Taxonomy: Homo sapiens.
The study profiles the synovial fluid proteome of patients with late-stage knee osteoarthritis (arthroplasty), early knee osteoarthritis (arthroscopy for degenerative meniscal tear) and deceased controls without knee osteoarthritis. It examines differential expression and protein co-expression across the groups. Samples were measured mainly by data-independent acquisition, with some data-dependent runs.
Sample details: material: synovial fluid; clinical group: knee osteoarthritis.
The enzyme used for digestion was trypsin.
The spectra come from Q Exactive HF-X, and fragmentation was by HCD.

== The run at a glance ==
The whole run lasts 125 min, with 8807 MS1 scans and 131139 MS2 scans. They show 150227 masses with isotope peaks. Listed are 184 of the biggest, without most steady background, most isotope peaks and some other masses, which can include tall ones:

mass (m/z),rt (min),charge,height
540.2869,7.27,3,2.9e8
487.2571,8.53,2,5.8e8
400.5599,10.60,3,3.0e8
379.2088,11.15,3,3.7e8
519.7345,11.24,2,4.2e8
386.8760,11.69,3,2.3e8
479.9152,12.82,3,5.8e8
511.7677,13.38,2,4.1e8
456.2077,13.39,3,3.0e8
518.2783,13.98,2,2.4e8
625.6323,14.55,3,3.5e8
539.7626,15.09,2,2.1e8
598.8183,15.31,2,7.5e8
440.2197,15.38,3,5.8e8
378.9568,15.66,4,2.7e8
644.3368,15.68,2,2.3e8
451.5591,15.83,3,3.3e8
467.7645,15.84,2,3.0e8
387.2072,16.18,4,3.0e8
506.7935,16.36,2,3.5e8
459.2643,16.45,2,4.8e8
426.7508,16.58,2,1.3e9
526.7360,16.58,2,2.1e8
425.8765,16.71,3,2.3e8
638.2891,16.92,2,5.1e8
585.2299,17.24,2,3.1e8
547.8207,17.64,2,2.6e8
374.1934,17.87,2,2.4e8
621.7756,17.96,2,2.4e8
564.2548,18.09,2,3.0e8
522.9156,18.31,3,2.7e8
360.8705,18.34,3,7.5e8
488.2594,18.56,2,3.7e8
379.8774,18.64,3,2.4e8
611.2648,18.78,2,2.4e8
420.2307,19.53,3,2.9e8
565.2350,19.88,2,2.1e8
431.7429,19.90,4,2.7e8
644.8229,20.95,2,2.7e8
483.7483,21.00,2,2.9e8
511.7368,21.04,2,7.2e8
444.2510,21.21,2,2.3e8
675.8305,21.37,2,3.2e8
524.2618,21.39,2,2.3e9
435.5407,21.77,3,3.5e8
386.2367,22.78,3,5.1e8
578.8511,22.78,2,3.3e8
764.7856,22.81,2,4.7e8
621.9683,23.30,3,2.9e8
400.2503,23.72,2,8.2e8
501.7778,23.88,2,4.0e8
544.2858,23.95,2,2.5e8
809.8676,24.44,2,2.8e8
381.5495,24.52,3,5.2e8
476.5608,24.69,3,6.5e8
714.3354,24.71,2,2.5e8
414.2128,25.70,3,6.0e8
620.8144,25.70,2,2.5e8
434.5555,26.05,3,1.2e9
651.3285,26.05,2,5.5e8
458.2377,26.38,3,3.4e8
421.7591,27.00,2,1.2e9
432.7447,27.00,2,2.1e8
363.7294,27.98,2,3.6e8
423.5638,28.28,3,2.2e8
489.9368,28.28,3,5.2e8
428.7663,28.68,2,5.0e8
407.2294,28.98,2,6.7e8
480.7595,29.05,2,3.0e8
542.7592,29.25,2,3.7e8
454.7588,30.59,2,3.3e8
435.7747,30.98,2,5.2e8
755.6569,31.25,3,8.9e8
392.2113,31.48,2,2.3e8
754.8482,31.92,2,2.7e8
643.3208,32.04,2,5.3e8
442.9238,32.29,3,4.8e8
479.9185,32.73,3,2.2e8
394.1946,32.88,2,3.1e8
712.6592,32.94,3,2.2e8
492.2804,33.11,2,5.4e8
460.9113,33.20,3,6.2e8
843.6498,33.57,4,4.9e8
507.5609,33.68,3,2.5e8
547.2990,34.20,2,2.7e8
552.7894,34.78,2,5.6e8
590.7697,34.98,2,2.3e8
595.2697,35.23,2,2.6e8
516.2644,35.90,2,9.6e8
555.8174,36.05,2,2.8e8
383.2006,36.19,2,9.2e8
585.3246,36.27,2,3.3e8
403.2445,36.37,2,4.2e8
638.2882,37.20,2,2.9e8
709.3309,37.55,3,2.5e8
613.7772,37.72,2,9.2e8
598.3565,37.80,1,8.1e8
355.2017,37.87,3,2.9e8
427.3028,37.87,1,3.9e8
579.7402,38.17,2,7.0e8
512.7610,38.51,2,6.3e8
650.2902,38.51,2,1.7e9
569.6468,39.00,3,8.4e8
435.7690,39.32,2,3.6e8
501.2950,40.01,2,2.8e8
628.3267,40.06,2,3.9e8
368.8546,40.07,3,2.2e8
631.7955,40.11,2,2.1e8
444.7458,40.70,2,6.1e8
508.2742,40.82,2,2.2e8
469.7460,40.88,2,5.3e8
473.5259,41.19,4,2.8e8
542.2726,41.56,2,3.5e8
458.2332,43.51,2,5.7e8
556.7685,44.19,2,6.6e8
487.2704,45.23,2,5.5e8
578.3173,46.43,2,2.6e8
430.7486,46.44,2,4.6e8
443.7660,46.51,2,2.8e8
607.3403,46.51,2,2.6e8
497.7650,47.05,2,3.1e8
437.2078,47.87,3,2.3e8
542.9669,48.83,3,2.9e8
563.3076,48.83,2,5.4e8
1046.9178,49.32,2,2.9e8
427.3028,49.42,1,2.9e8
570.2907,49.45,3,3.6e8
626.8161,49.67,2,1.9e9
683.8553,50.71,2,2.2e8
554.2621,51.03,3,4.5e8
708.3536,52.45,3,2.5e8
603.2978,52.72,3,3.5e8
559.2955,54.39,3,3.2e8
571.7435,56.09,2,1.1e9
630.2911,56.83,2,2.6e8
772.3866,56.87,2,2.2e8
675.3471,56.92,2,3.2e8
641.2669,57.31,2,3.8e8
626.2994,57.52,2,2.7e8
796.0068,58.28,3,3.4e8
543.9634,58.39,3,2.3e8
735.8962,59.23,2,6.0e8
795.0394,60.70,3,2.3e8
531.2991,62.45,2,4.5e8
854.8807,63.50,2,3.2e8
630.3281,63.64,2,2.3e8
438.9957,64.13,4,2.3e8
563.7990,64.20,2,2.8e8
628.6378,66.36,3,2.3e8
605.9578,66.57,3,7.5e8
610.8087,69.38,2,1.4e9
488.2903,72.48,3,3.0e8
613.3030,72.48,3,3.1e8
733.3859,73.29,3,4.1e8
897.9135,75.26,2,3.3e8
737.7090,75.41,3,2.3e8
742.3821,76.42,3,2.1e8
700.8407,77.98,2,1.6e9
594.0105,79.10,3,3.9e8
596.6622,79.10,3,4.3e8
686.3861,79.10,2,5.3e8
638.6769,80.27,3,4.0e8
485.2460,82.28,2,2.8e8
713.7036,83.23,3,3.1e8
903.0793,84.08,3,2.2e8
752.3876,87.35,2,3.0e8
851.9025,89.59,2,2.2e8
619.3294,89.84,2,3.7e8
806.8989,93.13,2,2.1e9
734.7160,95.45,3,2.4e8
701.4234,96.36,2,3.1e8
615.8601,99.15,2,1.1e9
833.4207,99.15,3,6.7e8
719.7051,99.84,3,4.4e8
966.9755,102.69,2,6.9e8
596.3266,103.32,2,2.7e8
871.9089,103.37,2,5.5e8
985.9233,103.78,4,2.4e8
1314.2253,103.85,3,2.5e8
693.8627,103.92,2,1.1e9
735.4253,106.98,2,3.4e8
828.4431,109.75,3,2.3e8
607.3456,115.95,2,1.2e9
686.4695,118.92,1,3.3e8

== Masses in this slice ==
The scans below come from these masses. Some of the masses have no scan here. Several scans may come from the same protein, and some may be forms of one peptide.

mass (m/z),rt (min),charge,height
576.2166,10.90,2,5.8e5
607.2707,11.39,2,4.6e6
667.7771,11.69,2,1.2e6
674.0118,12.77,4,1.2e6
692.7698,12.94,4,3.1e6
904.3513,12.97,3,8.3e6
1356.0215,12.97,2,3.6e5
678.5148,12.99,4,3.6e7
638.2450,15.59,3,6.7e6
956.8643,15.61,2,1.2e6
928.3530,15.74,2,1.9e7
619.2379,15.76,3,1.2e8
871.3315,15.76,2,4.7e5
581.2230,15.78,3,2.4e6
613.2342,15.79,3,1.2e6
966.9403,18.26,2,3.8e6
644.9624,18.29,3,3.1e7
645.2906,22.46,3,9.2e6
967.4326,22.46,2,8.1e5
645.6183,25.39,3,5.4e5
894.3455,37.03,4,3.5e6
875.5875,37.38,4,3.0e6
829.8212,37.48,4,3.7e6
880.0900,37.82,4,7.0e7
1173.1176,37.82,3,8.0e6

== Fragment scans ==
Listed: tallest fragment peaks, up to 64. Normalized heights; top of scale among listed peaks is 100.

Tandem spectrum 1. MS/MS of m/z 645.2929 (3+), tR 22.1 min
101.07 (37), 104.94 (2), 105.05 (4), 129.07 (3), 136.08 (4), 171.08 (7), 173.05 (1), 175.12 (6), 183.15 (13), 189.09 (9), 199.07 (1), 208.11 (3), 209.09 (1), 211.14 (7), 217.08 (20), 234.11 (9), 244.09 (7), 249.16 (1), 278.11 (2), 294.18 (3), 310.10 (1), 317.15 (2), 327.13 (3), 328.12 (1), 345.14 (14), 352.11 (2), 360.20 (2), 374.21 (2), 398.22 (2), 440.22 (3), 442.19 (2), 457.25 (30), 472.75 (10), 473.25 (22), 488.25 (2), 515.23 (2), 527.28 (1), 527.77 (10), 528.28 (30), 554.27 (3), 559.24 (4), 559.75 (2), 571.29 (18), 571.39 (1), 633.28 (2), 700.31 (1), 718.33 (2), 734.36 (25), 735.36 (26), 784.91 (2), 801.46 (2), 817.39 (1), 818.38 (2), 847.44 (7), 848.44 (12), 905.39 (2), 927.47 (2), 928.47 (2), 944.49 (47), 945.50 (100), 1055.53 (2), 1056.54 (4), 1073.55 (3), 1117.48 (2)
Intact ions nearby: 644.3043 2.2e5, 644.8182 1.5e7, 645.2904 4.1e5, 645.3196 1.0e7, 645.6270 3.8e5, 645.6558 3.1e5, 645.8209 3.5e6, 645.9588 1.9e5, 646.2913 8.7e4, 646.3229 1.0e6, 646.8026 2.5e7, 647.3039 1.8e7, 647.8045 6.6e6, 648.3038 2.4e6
Ions assigned:
175.12	y1
633.28	y5
317.15	y5++
818.38	y7
905.39	y8
1117.48	y10
559.24	y10++
718.33	b6
817.39	b7
515.23	b9++
171.08	b3-NH3++
700.31	b6-H2O
101.07	imm. Q
Proposed sequence: KDNC[+57.0215]VTVPN[+0.9840]SGQEDVDR [25%]; or anything else [75%]
Protein: Cartilage oligomeric matrix protein (COMP, P49747), if the peptide is right

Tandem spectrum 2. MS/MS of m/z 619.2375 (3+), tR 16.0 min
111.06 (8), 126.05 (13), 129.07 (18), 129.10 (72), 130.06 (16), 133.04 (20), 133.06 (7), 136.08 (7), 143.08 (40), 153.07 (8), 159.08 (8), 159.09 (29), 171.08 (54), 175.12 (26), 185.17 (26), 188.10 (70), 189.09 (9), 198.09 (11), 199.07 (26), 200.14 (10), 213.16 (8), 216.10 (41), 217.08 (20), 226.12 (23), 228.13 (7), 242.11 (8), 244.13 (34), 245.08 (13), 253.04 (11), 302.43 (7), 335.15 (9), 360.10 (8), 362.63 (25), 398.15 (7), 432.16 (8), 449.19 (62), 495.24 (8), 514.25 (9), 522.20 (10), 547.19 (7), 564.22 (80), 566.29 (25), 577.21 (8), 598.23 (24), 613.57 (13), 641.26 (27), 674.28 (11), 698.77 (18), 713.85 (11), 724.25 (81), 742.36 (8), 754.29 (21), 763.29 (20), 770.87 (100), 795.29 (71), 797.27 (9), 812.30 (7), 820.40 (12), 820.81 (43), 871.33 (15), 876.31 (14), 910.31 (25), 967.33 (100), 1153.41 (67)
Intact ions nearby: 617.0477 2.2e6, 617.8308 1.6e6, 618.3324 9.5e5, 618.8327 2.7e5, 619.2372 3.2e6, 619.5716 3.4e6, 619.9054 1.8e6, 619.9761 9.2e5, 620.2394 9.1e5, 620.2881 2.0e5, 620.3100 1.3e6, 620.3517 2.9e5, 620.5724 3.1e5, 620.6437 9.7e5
Ions assigned:
175.12	y1
335.15	y2
449.19	y3
564.22	y4
724.25	y5
362.63	y5++
795.29	y6
398.15	y6++
910.31	y7
967.33	y8
1153.41	y9
577.21	y9++
641.26	y10++
698.77	y11++
763.29	y12++
820.81	y13++
871.33	y14++
216.10	b2
432.16	y3-NH3
547.19	y4-NH3
754.29	y12-H2O++
198.09	b2-H2O
199.07	b2-NH3
522.20	b9-H2O++
188.10	a2
613.57	precursor-NH3+++
189.09	TD-CO internal
217.08	TD internal
244.13	DK internal
245.08	DE internal
360.10	DED internal
133.04	imm. C(cam)
159.09	imm. W
Proposed sequence: NTDEDKWGDAC[+57.0215]DNC[+57.0215]R [99%]
Protein: Cartilage oligomeric matrix protein (COMP, P49747)

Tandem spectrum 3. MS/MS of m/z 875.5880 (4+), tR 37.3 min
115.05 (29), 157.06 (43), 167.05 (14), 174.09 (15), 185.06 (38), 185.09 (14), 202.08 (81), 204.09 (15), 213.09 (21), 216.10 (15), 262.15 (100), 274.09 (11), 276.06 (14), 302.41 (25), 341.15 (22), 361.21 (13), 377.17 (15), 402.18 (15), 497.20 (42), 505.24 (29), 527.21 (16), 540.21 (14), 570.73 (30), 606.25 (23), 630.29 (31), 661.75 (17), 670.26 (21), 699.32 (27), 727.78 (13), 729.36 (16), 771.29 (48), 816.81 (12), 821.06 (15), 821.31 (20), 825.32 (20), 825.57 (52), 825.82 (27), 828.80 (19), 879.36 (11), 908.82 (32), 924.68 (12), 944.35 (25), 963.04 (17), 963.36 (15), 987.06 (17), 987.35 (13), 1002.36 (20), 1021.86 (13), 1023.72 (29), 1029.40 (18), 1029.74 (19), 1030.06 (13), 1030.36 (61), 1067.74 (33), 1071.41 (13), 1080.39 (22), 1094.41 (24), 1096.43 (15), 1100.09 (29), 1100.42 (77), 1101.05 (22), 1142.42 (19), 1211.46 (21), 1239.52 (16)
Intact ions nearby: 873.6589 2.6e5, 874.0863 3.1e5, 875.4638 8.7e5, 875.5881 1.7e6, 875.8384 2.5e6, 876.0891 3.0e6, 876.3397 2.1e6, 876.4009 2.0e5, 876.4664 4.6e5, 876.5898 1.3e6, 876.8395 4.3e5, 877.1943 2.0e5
Ions assigned:
262.15	y2
377.17	y3
505.24	y4
699.32	y6
1096.43	y10
1211.46	y11
606.25	y11++
670.26	y12++
727.78	y13++
771.29	y14++
828.80	y15++
908.82	y16++
944.35	y17++
1030.36	y19++
924.68	y25+++
963.04	y26+++
1029.40	y28+++
1067.74	y29+++
1100.09	y30+++
825.32	y30++++
202.08	b2
540.21	y10-NH3++
661.75	y12-NH3++
1021.86	y19-NH3++
185.06	b2-NH3
174.09	a2
185.09	PD-CO internal
213.09	PD internal
276.06	C[+57.0215]D internal
341.15	PDQ internal
825.57	y30++++ iso1
825.82	y30++++ iso2
1100.42	y30+++ iso1
Proposed sequence: SNPDQADVDHDFVGDAC[+57.0215]DSDQDQD[-18.0106]GDGHQDSR [40%]; or SNPDQADVDHDFVGDAC[+57.0215]DSDQDQDGD[-18.0106]GHQDSR [40%]; or anything else [20%]
The peaks do not settle the modification site.
Protein: Cartilage oligomeric matrix protein (COMP, P49747)

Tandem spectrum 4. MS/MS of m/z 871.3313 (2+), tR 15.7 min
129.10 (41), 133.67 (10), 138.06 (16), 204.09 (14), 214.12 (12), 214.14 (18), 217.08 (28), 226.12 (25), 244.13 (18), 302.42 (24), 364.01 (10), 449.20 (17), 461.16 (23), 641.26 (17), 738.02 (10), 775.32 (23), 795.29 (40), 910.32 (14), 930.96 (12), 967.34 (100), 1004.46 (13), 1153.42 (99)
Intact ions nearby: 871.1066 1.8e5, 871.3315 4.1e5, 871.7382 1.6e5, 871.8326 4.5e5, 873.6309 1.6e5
Against scan 2, the neutral mass is about 114.04 Da lighter. The two peak together, so the shorter may have broken off the longer in the ion source. The peaks in common include scan 2's y3, y6, y7, y8, y9 and y10++.
Ions assigned:
449.20	y3
795.29	y6
910.32	y7
967.34	y8
1153.42	y9
641.26	y10++
217.08	b2
461.16	b4
775.32	b6
244.13	DK internal
Proposed sequence: TDEDKWGDAC[+57.0215]DNC[+57.0215]R [99%]
Protein: Cartilage oligomeric matrix protein (COMP, P49747)

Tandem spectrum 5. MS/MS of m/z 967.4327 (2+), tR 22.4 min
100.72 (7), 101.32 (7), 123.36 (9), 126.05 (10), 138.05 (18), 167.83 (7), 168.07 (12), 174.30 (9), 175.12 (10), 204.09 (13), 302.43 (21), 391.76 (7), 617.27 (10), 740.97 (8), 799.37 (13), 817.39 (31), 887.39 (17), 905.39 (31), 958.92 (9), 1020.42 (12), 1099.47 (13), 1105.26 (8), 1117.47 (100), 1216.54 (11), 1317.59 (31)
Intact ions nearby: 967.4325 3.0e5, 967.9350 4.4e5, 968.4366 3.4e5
Ions assigned:
175.12	y1
905.39	y8
1020.42	y9
1117.47	y10
1216.54	y11
1317.59	y12
617.27	b5
817.39	b7
887.39	y8-H2O
799.37	b7-H2O
1099.47	b10-NH3
958.92	precursor-NH3++
Proposed sequence: KDNC[+57.0215]VTVPN[+0.9840]SGQEDVDR [90%]
Protein: Cartilage oligomeric matrix protein (COMP, P49747)

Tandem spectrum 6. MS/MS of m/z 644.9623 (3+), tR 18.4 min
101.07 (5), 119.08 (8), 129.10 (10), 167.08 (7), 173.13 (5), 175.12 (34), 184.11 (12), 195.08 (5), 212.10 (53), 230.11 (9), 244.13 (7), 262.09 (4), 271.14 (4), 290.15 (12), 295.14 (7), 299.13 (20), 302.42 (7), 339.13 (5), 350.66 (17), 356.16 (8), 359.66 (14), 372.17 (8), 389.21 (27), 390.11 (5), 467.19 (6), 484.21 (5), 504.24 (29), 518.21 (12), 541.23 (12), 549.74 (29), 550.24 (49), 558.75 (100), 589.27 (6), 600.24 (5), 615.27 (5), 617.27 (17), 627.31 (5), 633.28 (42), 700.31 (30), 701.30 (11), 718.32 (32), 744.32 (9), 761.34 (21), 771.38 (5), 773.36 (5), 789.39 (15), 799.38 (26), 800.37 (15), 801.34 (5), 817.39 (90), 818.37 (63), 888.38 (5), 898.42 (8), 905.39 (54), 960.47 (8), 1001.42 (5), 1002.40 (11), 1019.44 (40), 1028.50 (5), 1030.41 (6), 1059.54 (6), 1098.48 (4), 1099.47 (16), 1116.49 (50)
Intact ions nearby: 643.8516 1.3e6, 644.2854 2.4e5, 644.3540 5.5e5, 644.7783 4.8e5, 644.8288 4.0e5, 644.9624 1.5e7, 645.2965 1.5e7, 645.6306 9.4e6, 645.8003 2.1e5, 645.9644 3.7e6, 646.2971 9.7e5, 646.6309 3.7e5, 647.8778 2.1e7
Against scan 5, this peptide measures about 0.99 Da lighter. The peaks in common include that scan's b5, b7, y1 and y8. Shifted by that mass: that scan's y9 to 1019.44, y10 to 1116.49.
Ions assigned:
175.12	y1
290.15	y2
389.21	y3
504.24	y4
633.28	y5
761.34	y6
905.39	y8
1019.44	y9
1116.49	y10
558.75	y10++
244.13	b2
518.21	b4
617.27	b5
718.32	b6
359.66	b6++
817.39	b7
615.27	y5-H2O
744.32	y6-NH3
372.17	y6-H2O++
801.34	y7-NH3
888.38	y8-NH3
1001.42	y9-H2O
1002.40	y9-NH3
1099.47	y10-NH3
550.24	y10-NH3++
600.24	b5-NH3
700.31	b6-H2O
350.66	b6-H2O++
799.38	b7-H2O
800.37	b7-NH3
549.74	b10-NH3++
589.27	a5
789.39	a7
184.11	PN-CO internal
212.10	PN internal
299.13	PNS internal
356.16	PNSG internal
390.11	DNC[+57.0215] internal
101.07	imm. Q
Proposed sequence: KDNC[+57.0215]VTVPNSGQEDVDR [99%]
Protein: Cartilage oligomeric matrix protein (COMP, P49747)

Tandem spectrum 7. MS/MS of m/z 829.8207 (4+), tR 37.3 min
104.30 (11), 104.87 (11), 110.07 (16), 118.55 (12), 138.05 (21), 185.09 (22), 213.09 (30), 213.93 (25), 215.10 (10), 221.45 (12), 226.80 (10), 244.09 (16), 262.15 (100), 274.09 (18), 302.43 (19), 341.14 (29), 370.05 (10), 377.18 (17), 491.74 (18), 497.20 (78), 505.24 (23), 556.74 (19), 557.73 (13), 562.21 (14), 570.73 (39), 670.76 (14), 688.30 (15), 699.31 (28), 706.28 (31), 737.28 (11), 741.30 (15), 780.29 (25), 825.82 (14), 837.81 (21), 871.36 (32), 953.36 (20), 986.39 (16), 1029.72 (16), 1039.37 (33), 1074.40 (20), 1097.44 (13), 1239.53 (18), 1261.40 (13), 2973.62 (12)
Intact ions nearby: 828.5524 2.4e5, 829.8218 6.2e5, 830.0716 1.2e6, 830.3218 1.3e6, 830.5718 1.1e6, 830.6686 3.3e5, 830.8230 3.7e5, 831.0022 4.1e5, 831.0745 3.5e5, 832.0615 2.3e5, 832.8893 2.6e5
Ions assigned:
262.15	y2
377.18	y3
505.24	y4
699.31	y6
871.36	y8
986.39	y9
557.73	y10++
780.29	y14++
837.81	y15++
953.36	y17++
1039.37	y19++
213.09	b2
341.14	b3
741.30	b7
497.20	b9++
570.73	b10++
1239.53	b11
706.28	b13++
1097.44	y10-NH3
670.76	y12-NH3++
562.21	b10-NH3++
185.09	a2
215.10	DV internal
244.09	DQ internal
110.07	imm. H
Proposed sequence: PDQADVDHDFVGDAC[+57.0215]DSDQDQDGDGHQDSR [99%]
Protein: Cartilage oligomeric matrix protein (COMP, P49747)

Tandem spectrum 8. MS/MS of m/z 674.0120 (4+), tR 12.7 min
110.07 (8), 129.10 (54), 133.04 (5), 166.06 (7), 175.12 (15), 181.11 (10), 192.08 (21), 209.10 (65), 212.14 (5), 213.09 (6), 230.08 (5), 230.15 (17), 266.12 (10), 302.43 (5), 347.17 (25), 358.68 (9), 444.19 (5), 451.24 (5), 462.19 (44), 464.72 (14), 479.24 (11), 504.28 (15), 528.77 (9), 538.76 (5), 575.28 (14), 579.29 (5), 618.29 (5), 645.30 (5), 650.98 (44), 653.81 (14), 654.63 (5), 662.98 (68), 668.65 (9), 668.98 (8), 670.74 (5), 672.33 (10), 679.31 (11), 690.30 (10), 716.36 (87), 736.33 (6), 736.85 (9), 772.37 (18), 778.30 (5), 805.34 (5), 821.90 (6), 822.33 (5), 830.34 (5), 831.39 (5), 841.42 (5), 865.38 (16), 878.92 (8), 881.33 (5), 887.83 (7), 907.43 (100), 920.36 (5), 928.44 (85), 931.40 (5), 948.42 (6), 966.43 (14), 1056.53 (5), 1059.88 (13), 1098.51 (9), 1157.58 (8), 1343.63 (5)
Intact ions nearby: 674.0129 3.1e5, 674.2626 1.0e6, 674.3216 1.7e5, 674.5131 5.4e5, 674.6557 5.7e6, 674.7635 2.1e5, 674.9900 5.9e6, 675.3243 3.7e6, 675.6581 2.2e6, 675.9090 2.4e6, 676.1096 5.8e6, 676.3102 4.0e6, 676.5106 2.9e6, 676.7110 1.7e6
Ions assigned: nothing assigned
Proposed sequence: no peptide assigned

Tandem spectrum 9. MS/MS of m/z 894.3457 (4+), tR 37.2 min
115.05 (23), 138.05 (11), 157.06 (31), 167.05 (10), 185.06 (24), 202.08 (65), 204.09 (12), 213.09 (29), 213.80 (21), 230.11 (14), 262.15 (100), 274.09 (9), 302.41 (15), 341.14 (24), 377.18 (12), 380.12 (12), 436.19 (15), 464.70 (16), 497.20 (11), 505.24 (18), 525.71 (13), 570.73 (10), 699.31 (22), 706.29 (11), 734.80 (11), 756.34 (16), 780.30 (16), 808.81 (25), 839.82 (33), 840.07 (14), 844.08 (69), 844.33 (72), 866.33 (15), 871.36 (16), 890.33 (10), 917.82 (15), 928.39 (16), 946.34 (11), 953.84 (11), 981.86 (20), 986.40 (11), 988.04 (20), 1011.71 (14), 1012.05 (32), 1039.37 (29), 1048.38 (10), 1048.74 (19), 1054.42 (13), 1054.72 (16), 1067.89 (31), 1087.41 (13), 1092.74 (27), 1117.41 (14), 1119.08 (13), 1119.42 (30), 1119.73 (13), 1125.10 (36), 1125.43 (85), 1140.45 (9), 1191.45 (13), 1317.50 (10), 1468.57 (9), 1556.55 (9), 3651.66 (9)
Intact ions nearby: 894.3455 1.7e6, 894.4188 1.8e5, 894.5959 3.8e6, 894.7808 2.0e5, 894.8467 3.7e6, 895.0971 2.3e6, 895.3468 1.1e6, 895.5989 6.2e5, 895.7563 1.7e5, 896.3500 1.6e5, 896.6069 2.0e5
Against scan 7, this peptide measures about 258.10 Da heavier. Recurring here: scan 7's y2, y3 and y4.
Ions assigned:
262.15	y2
377.18	y3
505.24	y4
699.31	y5
756.34	y6
871.36	y7
436.19	y7++
928.39	y8
464.70	y8++
808.81	y14++
866.33	y15++
946.34	y16++
981.86	y17++
1039.37	y18++
1067.89	y19++
1117.41	y20++
988.04	y26+++
1011.71	y27+++
1054.42	y28+++
1092.74	y29+++
1125.10	y30+++
844.08	y30++++
202.08	b2
185.06	b2-NH3
213.09	PD internal
341.14	PDQ internal
844.33	y30++++ iso1
1012.05	y27+++ iso1
1125.43	y30+++ iso1
Proposed sequence: SNPDQADVDHDFVGDAC[+57.0215]DSDQDQDGDGH[+57.0215]QDSR [85%]; or anything else [15%]
Protein: Cartilage oligomeric matrix protein (COMP, P49747)

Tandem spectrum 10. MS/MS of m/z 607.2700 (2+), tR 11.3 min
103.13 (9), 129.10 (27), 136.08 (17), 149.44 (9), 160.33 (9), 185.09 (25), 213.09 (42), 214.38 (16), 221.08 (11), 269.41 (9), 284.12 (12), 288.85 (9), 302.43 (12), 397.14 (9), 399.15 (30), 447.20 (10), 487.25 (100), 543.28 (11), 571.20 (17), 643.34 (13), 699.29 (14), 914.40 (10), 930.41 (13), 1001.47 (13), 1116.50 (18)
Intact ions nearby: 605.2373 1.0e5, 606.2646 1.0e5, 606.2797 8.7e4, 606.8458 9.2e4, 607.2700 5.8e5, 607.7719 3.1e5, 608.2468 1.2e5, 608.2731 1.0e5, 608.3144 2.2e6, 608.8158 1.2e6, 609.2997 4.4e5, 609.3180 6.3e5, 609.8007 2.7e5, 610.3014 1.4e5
Ions assigned:
487.25	y4
643.34	y6
930.41	y9
1001.47	y10
1116.50	y11
213.09	b2
284.12	b3
399.15	b4
571.20	b6
129.10	y1-H2O
185.09	a2
Proposed sequence: PDADGDGVPNEK [99%]
Protein: Cartilage oligomeric matrix protein (COMP, P49747)

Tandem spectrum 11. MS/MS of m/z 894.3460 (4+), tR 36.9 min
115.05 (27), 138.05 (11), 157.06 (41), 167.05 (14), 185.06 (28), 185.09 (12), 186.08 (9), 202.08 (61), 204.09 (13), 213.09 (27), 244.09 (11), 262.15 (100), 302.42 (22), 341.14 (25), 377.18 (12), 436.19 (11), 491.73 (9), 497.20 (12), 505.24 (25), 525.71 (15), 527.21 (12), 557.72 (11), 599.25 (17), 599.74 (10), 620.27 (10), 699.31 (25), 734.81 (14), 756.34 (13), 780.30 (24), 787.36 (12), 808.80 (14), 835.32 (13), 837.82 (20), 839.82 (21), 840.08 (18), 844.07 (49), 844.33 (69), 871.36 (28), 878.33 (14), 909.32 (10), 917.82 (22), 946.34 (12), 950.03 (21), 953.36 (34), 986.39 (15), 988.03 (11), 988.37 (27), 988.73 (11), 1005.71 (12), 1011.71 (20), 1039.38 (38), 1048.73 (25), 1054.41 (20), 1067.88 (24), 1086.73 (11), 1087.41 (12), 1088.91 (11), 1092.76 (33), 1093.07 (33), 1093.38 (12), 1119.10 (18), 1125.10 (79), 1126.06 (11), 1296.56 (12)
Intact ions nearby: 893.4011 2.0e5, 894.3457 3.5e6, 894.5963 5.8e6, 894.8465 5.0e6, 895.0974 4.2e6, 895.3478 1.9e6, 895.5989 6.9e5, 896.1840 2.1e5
Ions assigned: nothing assigned
Proposed sequence: unknown

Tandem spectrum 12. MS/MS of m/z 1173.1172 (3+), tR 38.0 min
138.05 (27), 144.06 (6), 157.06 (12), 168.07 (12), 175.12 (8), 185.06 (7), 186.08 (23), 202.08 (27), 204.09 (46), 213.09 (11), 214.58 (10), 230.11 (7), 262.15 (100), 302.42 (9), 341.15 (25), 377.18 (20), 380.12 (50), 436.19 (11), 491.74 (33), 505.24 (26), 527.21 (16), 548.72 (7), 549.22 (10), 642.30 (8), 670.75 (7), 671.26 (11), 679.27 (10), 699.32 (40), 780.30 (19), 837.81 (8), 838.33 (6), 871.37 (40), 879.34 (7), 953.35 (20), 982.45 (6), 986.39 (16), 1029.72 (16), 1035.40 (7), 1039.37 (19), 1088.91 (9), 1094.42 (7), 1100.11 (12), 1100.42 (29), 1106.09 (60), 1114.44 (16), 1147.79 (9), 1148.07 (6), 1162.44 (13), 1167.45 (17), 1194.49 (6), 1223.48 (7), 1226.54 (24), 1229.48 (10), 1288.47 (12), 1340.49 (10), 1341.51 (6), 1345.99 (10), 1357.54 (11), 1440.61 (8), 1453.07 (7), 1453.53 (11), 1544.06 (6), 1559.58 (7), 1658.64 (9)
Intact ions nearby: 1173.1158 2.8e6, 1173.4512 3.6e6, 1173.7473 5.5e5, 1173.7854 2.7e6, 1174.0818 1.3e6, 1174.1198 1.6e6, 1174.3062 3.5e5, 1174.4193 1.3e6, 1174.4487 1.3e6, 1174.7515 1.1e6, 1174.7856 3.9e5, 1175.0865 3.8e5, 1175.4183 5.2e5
Relative to scan 9, this peptide measures about 57.02 Da lighter. Shared peaks include that scan's b2, y2, y3 and y4. Moved by the same mass, divided by the ion's charge: scan 9's y5 to 642.30, y6 to 699.32, y8 to 871.37, y8++ to 436.19, y14++ to 780.30.
Ions assigned:
175.12	y1
262.15	y2
377.18	y3
505.24	y4
642.30	y5
699.32	y6
871.37	y8
436.19	y8++
986.39	y9
1114.44	y10
1229.48	y11
1357.54	y12
679.27	y12++
1559.58	y14
780.30	y14++
837.81	y15++
953.35	y17++
1039.37	y19++
1088.91	y20++
1162.44	y21++
1288.47	y23++
1345.99	y24++
1453.07	y26++
1658.64	y30++
1106.09	y30+++
202.08	b2
1194.49	b11
1341.51	b12
671.26	b12++
1440.61	b13
548.72	y10-H2O++
549.22	y10-NH3++
1340.49	y12-NH3
670.75	y12-NH3++
1544.06	y28-NH3++
185.06	b2-NH3
1167.45	precursor-NH3+++
213.09	PD internal
341.15	PDQ internal
527.21	PDQAD internal
Proposed sequence: SNPDQADVDHDFVGDAC[+57.0215]DSDQDQDGDGHQDSR [99%]
Protein: Cartilage oligomeric matrix protein (COMP, P49747)

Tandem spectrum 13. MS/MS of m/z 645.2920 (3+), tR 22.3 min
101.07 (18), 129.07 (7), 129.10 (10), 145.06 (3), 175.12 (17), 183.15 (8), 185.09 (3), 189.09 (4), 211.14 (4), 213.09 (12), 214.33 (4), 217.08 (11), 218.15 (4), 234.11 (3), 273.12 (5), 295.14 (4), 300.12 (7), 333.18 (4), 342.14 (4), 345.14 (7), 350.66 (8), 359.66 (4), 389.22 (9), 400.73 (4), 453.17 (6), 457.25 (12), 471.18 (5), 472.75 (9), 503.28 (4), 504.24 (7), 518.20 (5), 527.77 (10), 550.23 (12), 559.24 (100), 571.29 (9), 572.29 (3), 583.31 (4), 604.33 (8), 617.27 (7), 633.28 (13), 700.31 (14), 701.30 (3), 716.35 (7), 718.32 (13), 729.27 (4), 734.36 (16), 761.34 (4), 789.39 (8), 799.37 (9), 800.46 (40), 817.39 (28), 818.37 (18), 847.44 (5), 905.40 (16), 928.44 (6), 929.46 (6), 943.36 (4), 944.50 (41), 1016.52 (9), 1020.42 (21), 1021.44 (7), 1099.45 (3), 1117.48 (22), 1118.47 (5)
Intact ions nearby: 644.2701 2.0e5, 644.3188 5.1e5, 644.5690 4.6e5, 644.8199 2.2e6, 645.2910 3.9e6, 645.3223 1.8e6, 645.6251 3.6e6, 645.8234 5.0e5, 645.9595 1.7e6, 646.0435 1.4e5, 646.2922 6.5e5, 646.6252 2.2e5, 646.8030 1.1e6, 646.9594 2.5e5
Ions assigned:
175.12	y1
389.22	y3
504.24	y4
633.28	y5
761.34	y6
818.37	y7
905.40	y8
1020.42	y9
1117.48	y10
559.24	y10++
518.20	b4
617.27	b5
718.32	b6
359.66	b6++
817.39	b7
273.12	y2-NH3
1099.45	y10-H2O
700.31	b6-H2O
701.30	b6-NH3
350.66	b6-H2O++
799.37	b7-H2O
550.23	b10-NH3++
145.06	SG internal
185.09	PN[+0.9840]-CO internal
213.09	PN[+0.9840] internal
300.12	PN[+0.9840]S internal
101.07	imm. Q
Proposed sequence: KDNC[+57.0215]VTVPN[+0.9840]SGQEDVDR [40%]; or anything else [60%]
Protein: Cartilage oligomeric matrix protein (COMP, P49747), if the peptide is right

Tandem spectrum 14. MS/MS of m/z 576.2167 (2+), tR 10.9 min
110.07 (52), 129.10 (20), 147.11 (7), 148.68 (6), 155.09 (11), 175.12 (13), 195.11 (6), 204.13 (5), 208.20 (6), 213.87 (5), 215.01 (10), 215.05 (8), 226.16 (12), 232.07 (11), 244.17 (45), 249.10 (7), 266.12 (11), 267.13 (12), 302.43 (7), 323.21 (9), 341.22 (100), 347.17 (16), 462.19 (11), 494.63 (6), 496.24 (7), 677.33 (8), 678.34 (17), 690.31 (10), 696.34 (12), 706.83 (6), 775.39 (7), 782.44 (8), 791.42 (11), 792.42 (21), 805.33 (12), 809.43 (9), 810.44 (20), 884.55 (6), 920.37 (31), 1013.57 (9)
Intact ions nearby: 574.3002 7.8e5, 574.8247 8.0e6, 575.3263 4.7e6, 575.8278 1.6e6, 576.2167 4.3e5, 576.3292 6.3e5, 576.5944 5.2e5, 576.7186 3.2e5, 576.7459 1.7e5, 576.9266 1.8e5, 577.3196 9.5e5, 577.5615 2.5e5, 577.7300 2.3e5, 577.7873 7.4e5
Ions assigned:
175.12	y1
347.17	y3
462.19	y4
690.31	y6
805.33	y7
920.37	y8
232.07	b2
Proposed sequence: AC[+57.0215]DDDIDGDR [99%]
Protein: Cartilage oligomeric matrix protein (COMP, P49747)

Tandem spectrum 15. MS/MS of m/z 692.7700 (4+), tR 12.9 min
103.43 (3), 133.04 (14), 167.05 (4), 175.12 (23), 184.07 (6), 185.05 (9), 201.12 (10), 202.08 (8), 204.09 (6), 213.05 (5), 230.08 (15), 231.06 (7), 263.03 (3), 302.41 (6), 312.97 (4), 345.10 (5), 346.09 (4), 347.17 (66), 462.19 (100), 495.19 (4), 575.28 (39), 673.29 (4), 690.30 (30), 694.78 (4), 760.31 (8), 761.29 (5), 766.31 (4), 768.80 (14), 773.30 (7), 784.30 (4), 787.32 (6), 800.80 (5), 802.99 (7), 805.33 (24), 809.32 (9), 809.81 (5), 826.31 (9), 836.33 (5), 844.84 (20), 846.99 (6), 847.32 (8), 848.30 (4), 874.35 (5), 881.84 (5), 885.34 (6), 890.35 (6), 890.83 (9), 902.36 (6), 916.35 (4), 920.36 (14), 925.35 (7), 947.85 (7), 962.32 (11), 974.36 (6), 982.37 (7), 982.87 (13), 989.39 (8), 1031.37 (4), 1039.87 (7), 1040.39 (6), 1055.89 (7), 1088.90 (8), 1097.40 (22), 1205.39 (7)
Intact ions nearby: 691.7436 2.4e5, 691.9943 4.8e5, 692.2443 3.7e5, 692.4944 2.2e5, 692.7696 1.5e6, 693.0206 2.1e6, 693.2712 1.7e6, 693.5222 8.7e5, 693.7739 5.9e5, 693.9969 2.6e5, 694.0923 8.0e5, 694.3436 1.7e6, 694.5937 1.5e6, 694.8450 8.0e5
Relative to scan 14, the neutral mass is about 1616.63 Da heavier. Shared peaks include that scan's y1, y3, y4, y6, y7 and y8.
Ions assigned:
175.12	y1
347.17	y3
462.19	y4
575.28	y5
690.30	y6
805.33	y7
920.36	y8
768.80	y14++
826.31	y15++
890.35	y16++
947.85	y17++
1055.89	y19++
846.99	y22+++
885.34	y23+++
230.08	b2
345.10	b3
773.30	b6
874.35	b7
989.39	b8
495.19	b8++
809.32	b14++
844.84	b15++
982.37	b17++
1039.87	b18++
1097.40	b19++
673.29	y6-NH3
787.32	y7-H2O
902.36	y8-H2O
881.84	y16-NH3++
213.05	b2-NH3
800.80	b14-NH3++
836.33	b15-NH3++
916.35	b16-NH3++
1031.37	b18-NH3++
202.08	a2
231.06	DD internal
346.09	DDD internal
133.04	imm. C(cam)
982.87	b17++ iso1
Proposed sequence: NDDQK[+57.0215]DTDQDGRGDAC[+57.0215]DDDIDGDR [70%]; or anything else [30%]
Protein: Cartilage oligomeric matrix protein (COMP, P49747), if the peptide is right

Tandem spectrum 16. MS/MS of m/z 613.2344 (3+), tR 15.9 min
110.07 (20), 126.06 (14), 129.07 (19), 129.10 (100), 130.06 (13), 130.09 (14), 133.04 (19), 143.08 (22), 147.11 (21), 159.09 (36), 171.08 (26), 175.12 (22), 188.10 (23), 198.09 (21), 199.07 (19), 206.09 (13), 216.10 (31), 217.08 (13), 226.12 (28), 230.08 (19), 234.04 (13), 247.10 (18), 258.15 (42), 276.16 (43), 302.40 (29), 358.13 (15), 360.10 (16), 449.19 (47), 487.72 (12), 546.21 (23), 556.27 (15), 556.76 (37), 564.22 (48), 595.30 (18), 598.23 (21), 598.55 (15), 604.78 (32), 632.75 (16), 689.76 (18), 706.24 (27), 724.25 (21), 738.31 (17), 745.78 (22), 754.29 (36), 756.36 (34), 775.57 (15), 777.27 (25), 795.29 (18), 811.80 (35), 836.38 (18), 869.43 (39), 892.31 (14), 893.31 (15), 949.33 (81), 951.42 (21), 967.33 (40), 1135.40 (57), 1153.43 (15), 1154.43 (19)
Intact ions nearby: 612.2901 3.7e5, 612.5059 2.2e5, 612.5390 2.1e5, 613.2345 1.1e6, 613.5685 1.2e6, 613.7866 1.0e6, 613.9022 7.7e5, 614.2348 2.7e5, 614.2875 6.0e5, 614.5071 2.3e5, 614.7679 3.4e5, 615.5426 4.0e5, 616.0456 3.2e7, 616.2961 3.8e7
Ions assigned: nothing assigned
Proposed sequence: none found

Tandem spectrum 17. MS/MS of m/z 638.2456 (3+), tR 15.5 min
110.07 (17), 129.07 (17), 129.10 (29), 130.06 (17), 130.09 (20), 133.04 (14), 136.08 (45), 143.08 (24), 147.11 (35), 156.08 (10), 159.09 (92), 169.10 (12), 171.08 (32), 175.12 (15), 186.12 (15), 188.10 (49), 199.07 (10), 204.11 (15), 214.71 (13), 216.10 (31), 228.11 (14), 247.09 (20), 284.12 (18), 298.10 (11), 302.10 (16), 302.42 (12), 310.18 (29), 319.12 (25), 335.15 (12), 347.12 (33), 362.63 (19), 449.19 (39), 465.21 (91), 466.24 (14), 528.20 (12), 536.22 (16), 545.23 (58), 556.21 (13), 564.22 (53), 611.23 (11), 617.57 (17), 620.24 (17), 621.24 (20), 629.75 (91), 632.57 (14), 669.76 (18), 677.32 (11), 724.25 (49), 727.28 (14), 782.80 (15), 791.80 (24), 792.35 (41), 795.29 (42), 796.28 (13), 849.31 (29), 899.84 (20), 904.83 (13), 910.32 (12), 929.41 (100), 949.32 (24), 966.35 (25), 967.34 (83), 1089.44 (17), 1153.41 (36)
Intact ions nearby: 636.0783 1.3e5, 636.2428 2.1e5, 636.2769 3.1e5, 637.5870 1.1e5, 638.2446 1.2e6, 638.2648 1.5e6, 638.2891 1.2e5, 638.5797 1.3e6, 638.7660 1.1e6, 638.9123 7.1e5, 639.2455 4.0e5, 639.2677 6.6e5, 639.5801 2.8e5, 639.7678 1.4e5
Against scan 2, this peptide measures about 57.02 Da heavier. The peaks in common include scan 2's y3, y4, y5, y5++, y6, y7, y8 and y9. Moved by the same mass, divided by the ion's charge: scan 2's y10++ to 669.76, y11++ to 727.28, y12++ to 791.80, y13++ to 849.31, y14++ to 899.84.
Ions assigned:
175.12	y1
335.15	y2
449.19	y3
564.22	y4
724.25	y5
362.63	y5++
795.29	y6
910.32	y7
967.34	y8
1153.41	y9
669.76	y10++
727.28	y11++
791.80	y12++
528.20	y12+++
849.31	y13++
899.84	y14++
216.10	b2
949.32	y8-H2O
782.80	y12-H2O++
199.07	b2-NH3
188.10	a2
632.57	precursor-NH3+++
133.04	imm. C(cam)
159.09	imm. W
Proposed sequence: NTDEDK[+57.0215]WGDAC[+57.0215]DNC[+57.0215]R [90%]
Protein: Cartilage oligomeric matrix protein (COMP, P49747)

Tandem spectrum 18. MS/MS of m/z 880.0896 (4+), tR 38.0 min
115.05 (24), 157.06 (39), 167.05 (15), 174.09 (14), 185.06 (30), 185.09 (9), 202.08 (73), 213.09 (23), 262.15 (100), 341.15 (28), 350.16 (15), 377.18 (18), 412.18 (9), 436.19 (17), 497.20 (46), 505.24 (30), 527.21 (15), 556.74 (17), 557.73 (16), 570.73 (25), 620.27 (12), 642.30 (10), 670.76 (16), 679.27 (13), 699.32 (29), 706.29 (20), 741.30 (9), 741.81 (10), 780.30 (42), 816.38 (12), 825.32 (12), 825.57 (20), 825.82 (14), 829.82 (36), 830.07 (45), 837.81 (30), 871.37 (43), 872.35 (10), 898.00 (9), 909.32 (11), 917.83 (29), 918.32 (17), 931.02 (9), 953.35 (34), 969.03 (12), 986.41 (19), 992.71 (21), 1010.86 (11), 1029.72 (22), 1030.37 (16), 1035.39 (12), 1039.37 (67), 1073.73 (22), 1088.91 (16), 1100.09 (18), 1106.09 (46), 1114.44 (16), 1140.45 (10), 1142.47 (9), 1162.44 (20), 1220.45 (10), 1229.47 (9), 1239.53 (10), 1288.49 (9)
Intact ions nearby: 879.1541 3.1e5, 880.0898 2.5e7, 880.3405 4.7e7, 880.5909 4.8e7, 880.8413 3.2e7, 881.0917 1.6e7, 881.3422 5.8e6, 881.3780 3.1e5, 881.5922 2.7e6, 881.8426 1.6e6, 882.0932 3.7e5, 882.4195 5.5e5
Same neutral mass as scan 12, at another charge and at about the same time. Shared peaks include scan 12's y14++, y15++, y17++, y19++, y20++, y21++, y23++ and y30+++.
Ions assigned:
262.15	y2
377.18	y3
505.24	y4
642.30	y5
699.32	y6
350.16	y6++
871.37	y8
436.19	y8++
1114.44	y10
557.73	y10++
1229.47	y11
679.27	y12++
780.30	y14++
837.81	y15++
917.83	y16++
953.35	y17++
1010.86	y18++
1039.37	y19++
1088.91	y20++
1162.44	y21++
1288.49	y23++
969.03	y26+++
992.71	y27+++
1035.39	y28+++
1073.73	y29+++
1106.09	y30+++
829.82	y30++++
202.08	b2
670.76	y12-NH3++
909.32	y16-NH3++
1030.37	y19-H2O++
185.06	b2-NH3
174.09	a2
185.09	PD-CO internal
213.09	PD internal
341.15	PDQ internal
412.18	PDQA internal
527.21	PDQAD internal
830.07	y30++++ iso1
Proposed sequence: SNPDQADVDHDFVGDAC[+57.0215]DSDQDQDGDGHQDSR [99%]
Protein: Cartilage oligomeric matrix protein (COMP, P49747)

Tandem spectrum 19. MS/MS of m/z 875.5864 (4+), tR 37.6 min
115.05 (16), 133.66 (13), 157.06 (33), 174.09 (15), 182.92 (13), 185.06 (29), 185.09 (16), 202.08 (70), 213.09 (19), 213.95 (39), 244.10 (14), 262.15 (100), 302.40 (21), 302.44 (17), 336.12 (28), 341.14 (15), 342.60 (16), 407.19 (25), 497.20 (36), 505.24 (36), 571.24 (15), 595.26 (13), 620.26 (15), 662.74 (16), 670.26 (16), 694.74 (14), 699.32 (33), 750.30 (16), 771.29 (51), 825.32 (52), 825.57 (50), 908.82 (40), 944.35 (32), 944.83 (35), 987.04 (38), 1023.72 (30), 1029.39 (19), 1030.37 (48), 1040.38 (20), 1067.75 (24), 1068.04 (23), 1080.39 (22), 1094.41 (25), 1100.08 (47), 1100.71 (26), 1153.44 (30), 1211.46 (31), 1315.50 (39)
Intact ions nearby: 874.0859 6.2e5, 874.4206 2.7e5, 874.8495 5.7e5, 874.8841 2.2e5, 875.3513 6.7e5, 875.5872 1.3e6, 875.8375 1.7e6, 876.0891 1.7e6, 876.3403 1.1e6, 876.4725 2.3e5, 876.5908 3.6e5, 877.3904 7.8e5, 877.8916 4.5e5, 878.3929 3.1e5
Ions assigned:
262.15	y2
505.24	y4
699.32	y6
1211.46	y11
670.26	y12++
771.29	y14++
908.82	y16++
944.35	y17++
1030.37	y19++
1153.44	y21++
1029.39	y28+++
1067.75	y29+++
1100.08	y30+++
825.32	y30++++
202.08	b2
185.06	b2-NH3
595.26	b6-H2O
174.09	a2
185.09	PD-CO internal
213.09	PD internal
341.14	PDQ internal
825.57	y30++++ iso1
Proposed sequence: SNPDQADVDHDFVGDAC[+57.0215]DSDQD[-18.0106]QDGDGHQDSR [10%]; or SNPDQADVDHDFVGDAC[+57.0215]DSDQDQD[-18.0106]GDGHQDSR [10%]; or SNPDQADVDHDFVGDAC[+57.0215]DSDQDQDGD[-18.0106]GHQDSR [10%]; or anything else [70%]
The peaks do not settle the modification site.
Protein: Cartilage oligomeric matrix protein (COMP, P49747), if the peptide is right

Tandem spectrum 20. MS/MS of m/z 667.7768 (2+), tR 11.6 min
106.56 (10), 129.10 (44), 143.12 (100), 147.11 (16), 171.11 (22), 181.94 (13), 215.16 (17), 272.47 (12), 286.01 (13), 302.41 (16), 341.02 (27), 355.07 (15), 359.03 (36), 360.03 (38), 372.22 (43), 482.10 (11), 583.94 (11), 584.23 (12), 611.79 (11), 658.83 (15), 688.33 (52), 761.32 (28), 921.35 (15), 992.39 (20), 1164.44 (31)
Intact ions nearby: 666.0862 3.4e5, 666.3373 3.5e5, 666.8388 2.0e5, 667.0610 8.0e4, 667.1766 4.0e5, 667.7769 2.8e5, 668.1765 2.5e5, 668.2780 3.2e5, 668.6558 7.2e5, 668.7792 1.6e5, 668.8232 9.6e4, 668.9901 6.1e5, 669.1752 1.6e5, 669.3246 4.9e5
Ions assigned:
147.11	y1
372.22	y3
761.32	y6
921.35	y7
992.39	y8
1164.44	y10
171.11	b2
129.10	y1-H2O
143.12	a2
Proposed sequence: GIGDAC[+57.0215]DNC[+57.0215]PQK [99%]
Protein: Cartilage oligomeric matrix protein (COMP, P49747)

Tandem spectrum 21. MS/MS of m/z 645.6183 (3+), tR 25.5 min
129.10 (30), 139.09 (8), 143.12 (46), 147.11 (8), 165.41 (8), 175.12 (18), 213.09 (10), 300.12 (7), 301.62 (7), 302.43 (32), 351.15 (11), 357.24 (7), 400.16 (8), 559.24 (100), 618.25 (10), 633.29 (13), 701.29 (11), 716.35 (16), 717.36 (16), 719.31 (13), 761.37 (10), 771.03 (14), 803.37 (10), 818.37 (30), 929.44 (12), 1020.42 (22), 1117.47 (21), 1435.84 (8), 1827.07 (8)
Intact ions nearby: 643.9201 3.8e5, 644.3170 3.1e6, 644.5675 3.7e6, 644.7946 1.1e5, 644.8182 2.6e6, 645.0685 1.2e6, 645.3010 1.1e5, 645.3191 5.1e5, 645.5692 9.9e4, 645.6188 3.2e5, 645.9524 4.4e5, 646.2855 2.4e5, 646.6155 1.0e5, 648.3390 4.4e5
Relative to scan 5, the neutral mass is about 0.98 Da heavier. The peaks in common include that scan's y1 and y9. Shifted by that mass: that scan's b5 to 618.25, b7 to 818.37.
Ions assigned:
175.12	y1
633.29	y5
1020.42	y9
618.25	b5
719.31	b6
818.37	b7
1117.47	b10
559.24	b10++
701.29	b6-H2O
351.15	b6-H2O++
213.09	PN[+0.9840] internal
300.12	PN[+0.9840]S internal
Proposed sequence: KDN[+0.9840]C[+57.0215]VTVPN[+0.9840]SGQEDVDR [55%]; or KDN[+0.9840]C[+57.0215]VTVPNSGQ[+0.9840]EDVDR [30%]; or anything else [15%]
The peaks do not settle the modification site.
Protein: Cartilage oligomeric matrix protein (COMP, P49747)

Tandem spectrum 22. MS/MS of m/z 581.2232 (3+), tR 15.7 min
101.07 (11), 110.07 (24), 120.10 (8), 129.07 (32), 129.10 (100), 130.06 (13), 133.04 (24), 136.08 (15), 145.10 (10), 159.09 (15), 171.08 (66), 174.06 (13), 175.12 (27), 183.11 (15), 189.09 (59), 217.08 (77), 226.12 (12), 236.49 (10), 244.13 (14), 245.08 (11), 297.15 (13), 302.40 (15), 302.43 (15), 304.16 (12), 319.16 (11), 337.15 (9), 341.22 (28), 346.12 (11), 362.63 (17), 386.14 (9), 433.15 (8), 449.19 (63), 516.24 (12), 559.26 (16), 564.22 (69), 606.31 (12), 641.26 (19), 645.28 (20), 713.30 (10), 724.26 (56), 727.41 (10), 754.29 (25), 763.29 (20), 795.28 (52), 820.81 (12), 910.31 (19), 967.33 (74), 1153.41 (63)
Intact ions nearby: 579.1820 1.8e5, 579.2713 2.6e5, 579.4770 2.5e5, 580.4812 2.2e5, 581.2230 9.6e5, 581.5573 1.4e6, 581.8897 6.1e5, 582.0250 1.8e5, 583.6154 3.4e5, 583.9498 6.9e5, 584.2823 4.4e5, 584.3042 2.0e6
Same neutral mass as scan 4, in a different charge state and at about the same time. Recurring here: that scan's b2, y3, y6, y7, y8, y9 and y10++.
Ions assigned:
175.12	y1
449.19	y3
564.22	y4
724.26	y5
362.63	y5++
795.28	y6
910.31	y7
967.33	y8
1153.41	y9
641.26	y10++
763.29	y12++
820.81	y13++
217.08	b2
346.12	b3
754.29	y12-H2O++
189.09	a2
244.13	DK internal
245.08	DE internal
133.04	imm. C(cam)
159.09	imm. W
Proposed sequence: TDEDKWGDAC[+57.0215]DNC[+57.0215]R [99%]
Protein: Cartilage oligomeric matrix protein (COMP, P49747)

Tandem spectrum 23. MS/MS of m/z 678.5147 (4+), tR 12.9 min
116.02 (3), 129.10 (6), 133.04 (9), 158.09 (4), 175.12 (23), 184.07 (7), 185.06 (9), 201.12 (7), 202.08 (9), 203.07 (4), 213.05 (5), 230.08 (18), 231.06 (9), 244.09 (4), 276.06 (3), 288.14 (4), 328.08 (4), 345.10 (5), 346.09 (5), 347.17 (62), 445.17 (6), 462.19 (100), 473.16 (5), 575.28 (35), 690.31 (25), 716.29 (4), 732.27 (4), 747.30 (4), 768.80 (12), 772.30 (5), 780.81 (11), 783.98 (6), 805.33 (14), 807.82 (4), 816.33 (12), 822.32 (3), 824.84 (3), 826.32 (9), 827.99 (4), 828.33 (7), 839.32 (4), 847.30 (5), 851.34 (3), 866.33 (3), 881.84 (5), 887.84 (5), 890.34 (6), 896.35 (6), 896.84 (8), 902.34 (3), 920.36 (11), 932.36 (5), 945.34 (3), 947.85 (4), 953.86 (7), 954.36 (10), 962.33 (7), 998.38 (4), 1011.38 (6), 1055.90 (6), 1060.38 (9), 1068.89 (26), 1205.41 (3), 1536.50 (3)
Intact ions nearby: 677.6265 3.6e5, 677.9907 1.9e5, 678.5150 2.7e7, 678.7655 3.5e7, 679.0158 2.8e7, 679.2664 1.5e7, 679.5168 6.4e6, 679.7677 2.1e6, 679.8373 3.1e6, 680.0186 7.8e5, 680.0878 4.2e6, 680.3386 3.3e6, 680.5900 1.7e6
Against scan 14, this peptide measures about 1559.61 Da heavier. The peaks in common include scan 14's y1, y3, y4, y6, y7 and y8.
Ions assigned:
175.12	y1
347.17	y3
462.19	y4
575.28	y5
288.14	y5++
690.31	y6
805.33	y7
920.36	y8
768.80	y14++
826.32	y15++
890.34	y16++
947.85	y17++
998.38	y18++
1055.90	y19++
827.99	y22+++
866.33	y23+++
230.08	b2
345.10	b3
473.16	b4
716.29	b6
932.36	b8
780.81	b14++
816.33	b15++
896.35	b16++
953.86	b17++
1011.38	b18++
1068.89	b19++
158.09	y1-NH3
445.17	y4-NH3
213.05	b2-NH3
328.08	b3-NH3
772.30	b14-NH3++
807.82	b15-NH3++
887.84	b16-NH3++
945.34	b17-NH3++
1060.38	b19-NH3++
202.08	a2
203.07	DD-CO internal
231.06	DD internal
244.09	DQ internal
276.06	C[+57.0215]D internal
346.09	DDD internal
133.04	imm. C(cam)
828.33	y22+++ iso1
954.36	b17++ iso1
Proposed sequence: NDDQKDTDQDGRGDAC[+57.0215]DDDIDGDR [99%]
Protein: Cartilage oligomeric matrix protein (COMP, P49747)

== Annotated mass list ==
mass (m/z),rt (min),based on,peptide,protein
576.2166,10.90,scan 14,AC[+57.0215]DDDIDGDR,COMP
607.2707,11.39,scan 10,PDADGDGVPNEK,COMP
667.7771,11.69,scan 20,GIGDAC[+57.0215]DNC[+57.0215]PQK,COMP
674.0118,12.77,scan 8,no label,-
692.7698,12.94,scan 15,NDDQK[+57.0215]DTDQDGRGDAC[+57.0215]DDDIDGDR (uncertain),"COMP, if the peptide is right"
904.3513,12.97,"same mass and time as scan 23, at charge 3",NDDQKDTDQDGRGDAC[+57.0215]DDDIDGDR,COMP
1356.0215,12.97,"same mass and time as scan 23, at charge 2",NDDQKDTDQDGRGDAC[+57.0215]DDDIDGDR,COMP
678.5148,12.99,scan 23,NDDQKDTDQDGRGDAC[+57.0215]DDDIDGDR,COMP
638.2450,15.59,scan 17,NTDEDK[+57.0215]WGDAC[+57.0215]DNC[+57.0215]R,COMP
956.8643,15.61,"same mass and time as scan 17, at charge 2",NTDEDK[+57.0215]WGDAC[+57.0215]DNC[+57.0215]R,COMP
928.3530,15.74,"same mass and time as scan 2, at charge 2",NTDEDKWGDAC[+57.0215]DNC[+57.0215]R,COMP
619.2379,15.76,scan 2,NTDEDKWGDAC[+57.0215]DNC[+57.0215]R,COMP
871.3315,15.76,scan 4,TDEDKWGDAC[+57.0215]DNC[+57.0215]R,COMP
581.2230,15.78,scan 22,TDEDKWGDAC[+57.0215]DNC[+57.0215]R,COMP
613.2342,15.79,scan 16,no label,-
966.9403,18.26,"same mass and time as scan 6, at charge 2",KDNC[+57.0215]VTVPNSGQEDVDR,COMP
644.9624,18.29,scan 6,KDNC[+57.0215]VTVPNSGQEDVDR,COMP
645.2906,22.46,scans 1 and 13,KDNC[+57.0215]VTVPN[+0.9840]SGQEDVDR (only a guess),"COMP, if the peptide is right"
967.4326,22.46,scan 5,KDNC[+57.0215]VTVPN[+0.9840]SGQEDVDR,COMP
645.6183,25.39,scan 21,KDN[+0.9840]C[+57.0215]VTVPN[+0.9840]SGQEDVDR (site uncertain),COMP
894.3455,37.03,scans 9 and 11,SNPDQADVDHDFVGDAC[+57.0215]DSDQDQDGDGH[+57.0215]QDSR,COMP
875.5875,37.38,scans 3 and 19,SNPDQADVDHDFVGDAC[+57.0215]DSDQDQD[-18.0106]GDGHQDSR (site uncertain),COMP
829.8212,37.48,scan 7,PDQADVDHDFVGDAC[+57.0215]DSDQDQDGDGHQDSR,COMP
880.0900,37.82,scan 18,SNPDQADVDHDFVGDAC[+57.0215]DSDQDQDGDGHQDSR,COMP
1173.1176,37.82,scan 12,SNPDQADVDHDFVGDAC[+57.0215]DSDQDQDGDGHQDSR,COMP

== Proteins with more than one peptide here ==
- Scans 2, 3, 4, 5, 6, 7, 9, 10, 12, 14, 17, 18, 20, 21, 22 and 23: 9 peptides of Cartilage oligomeric matrix protein (COMP, P49747). These scans cover residues 289-305, 314-325, 338-352, 356-379 and 402-445 of its 757 residues. Scans 1, 13, 15 and 19 may belong here too.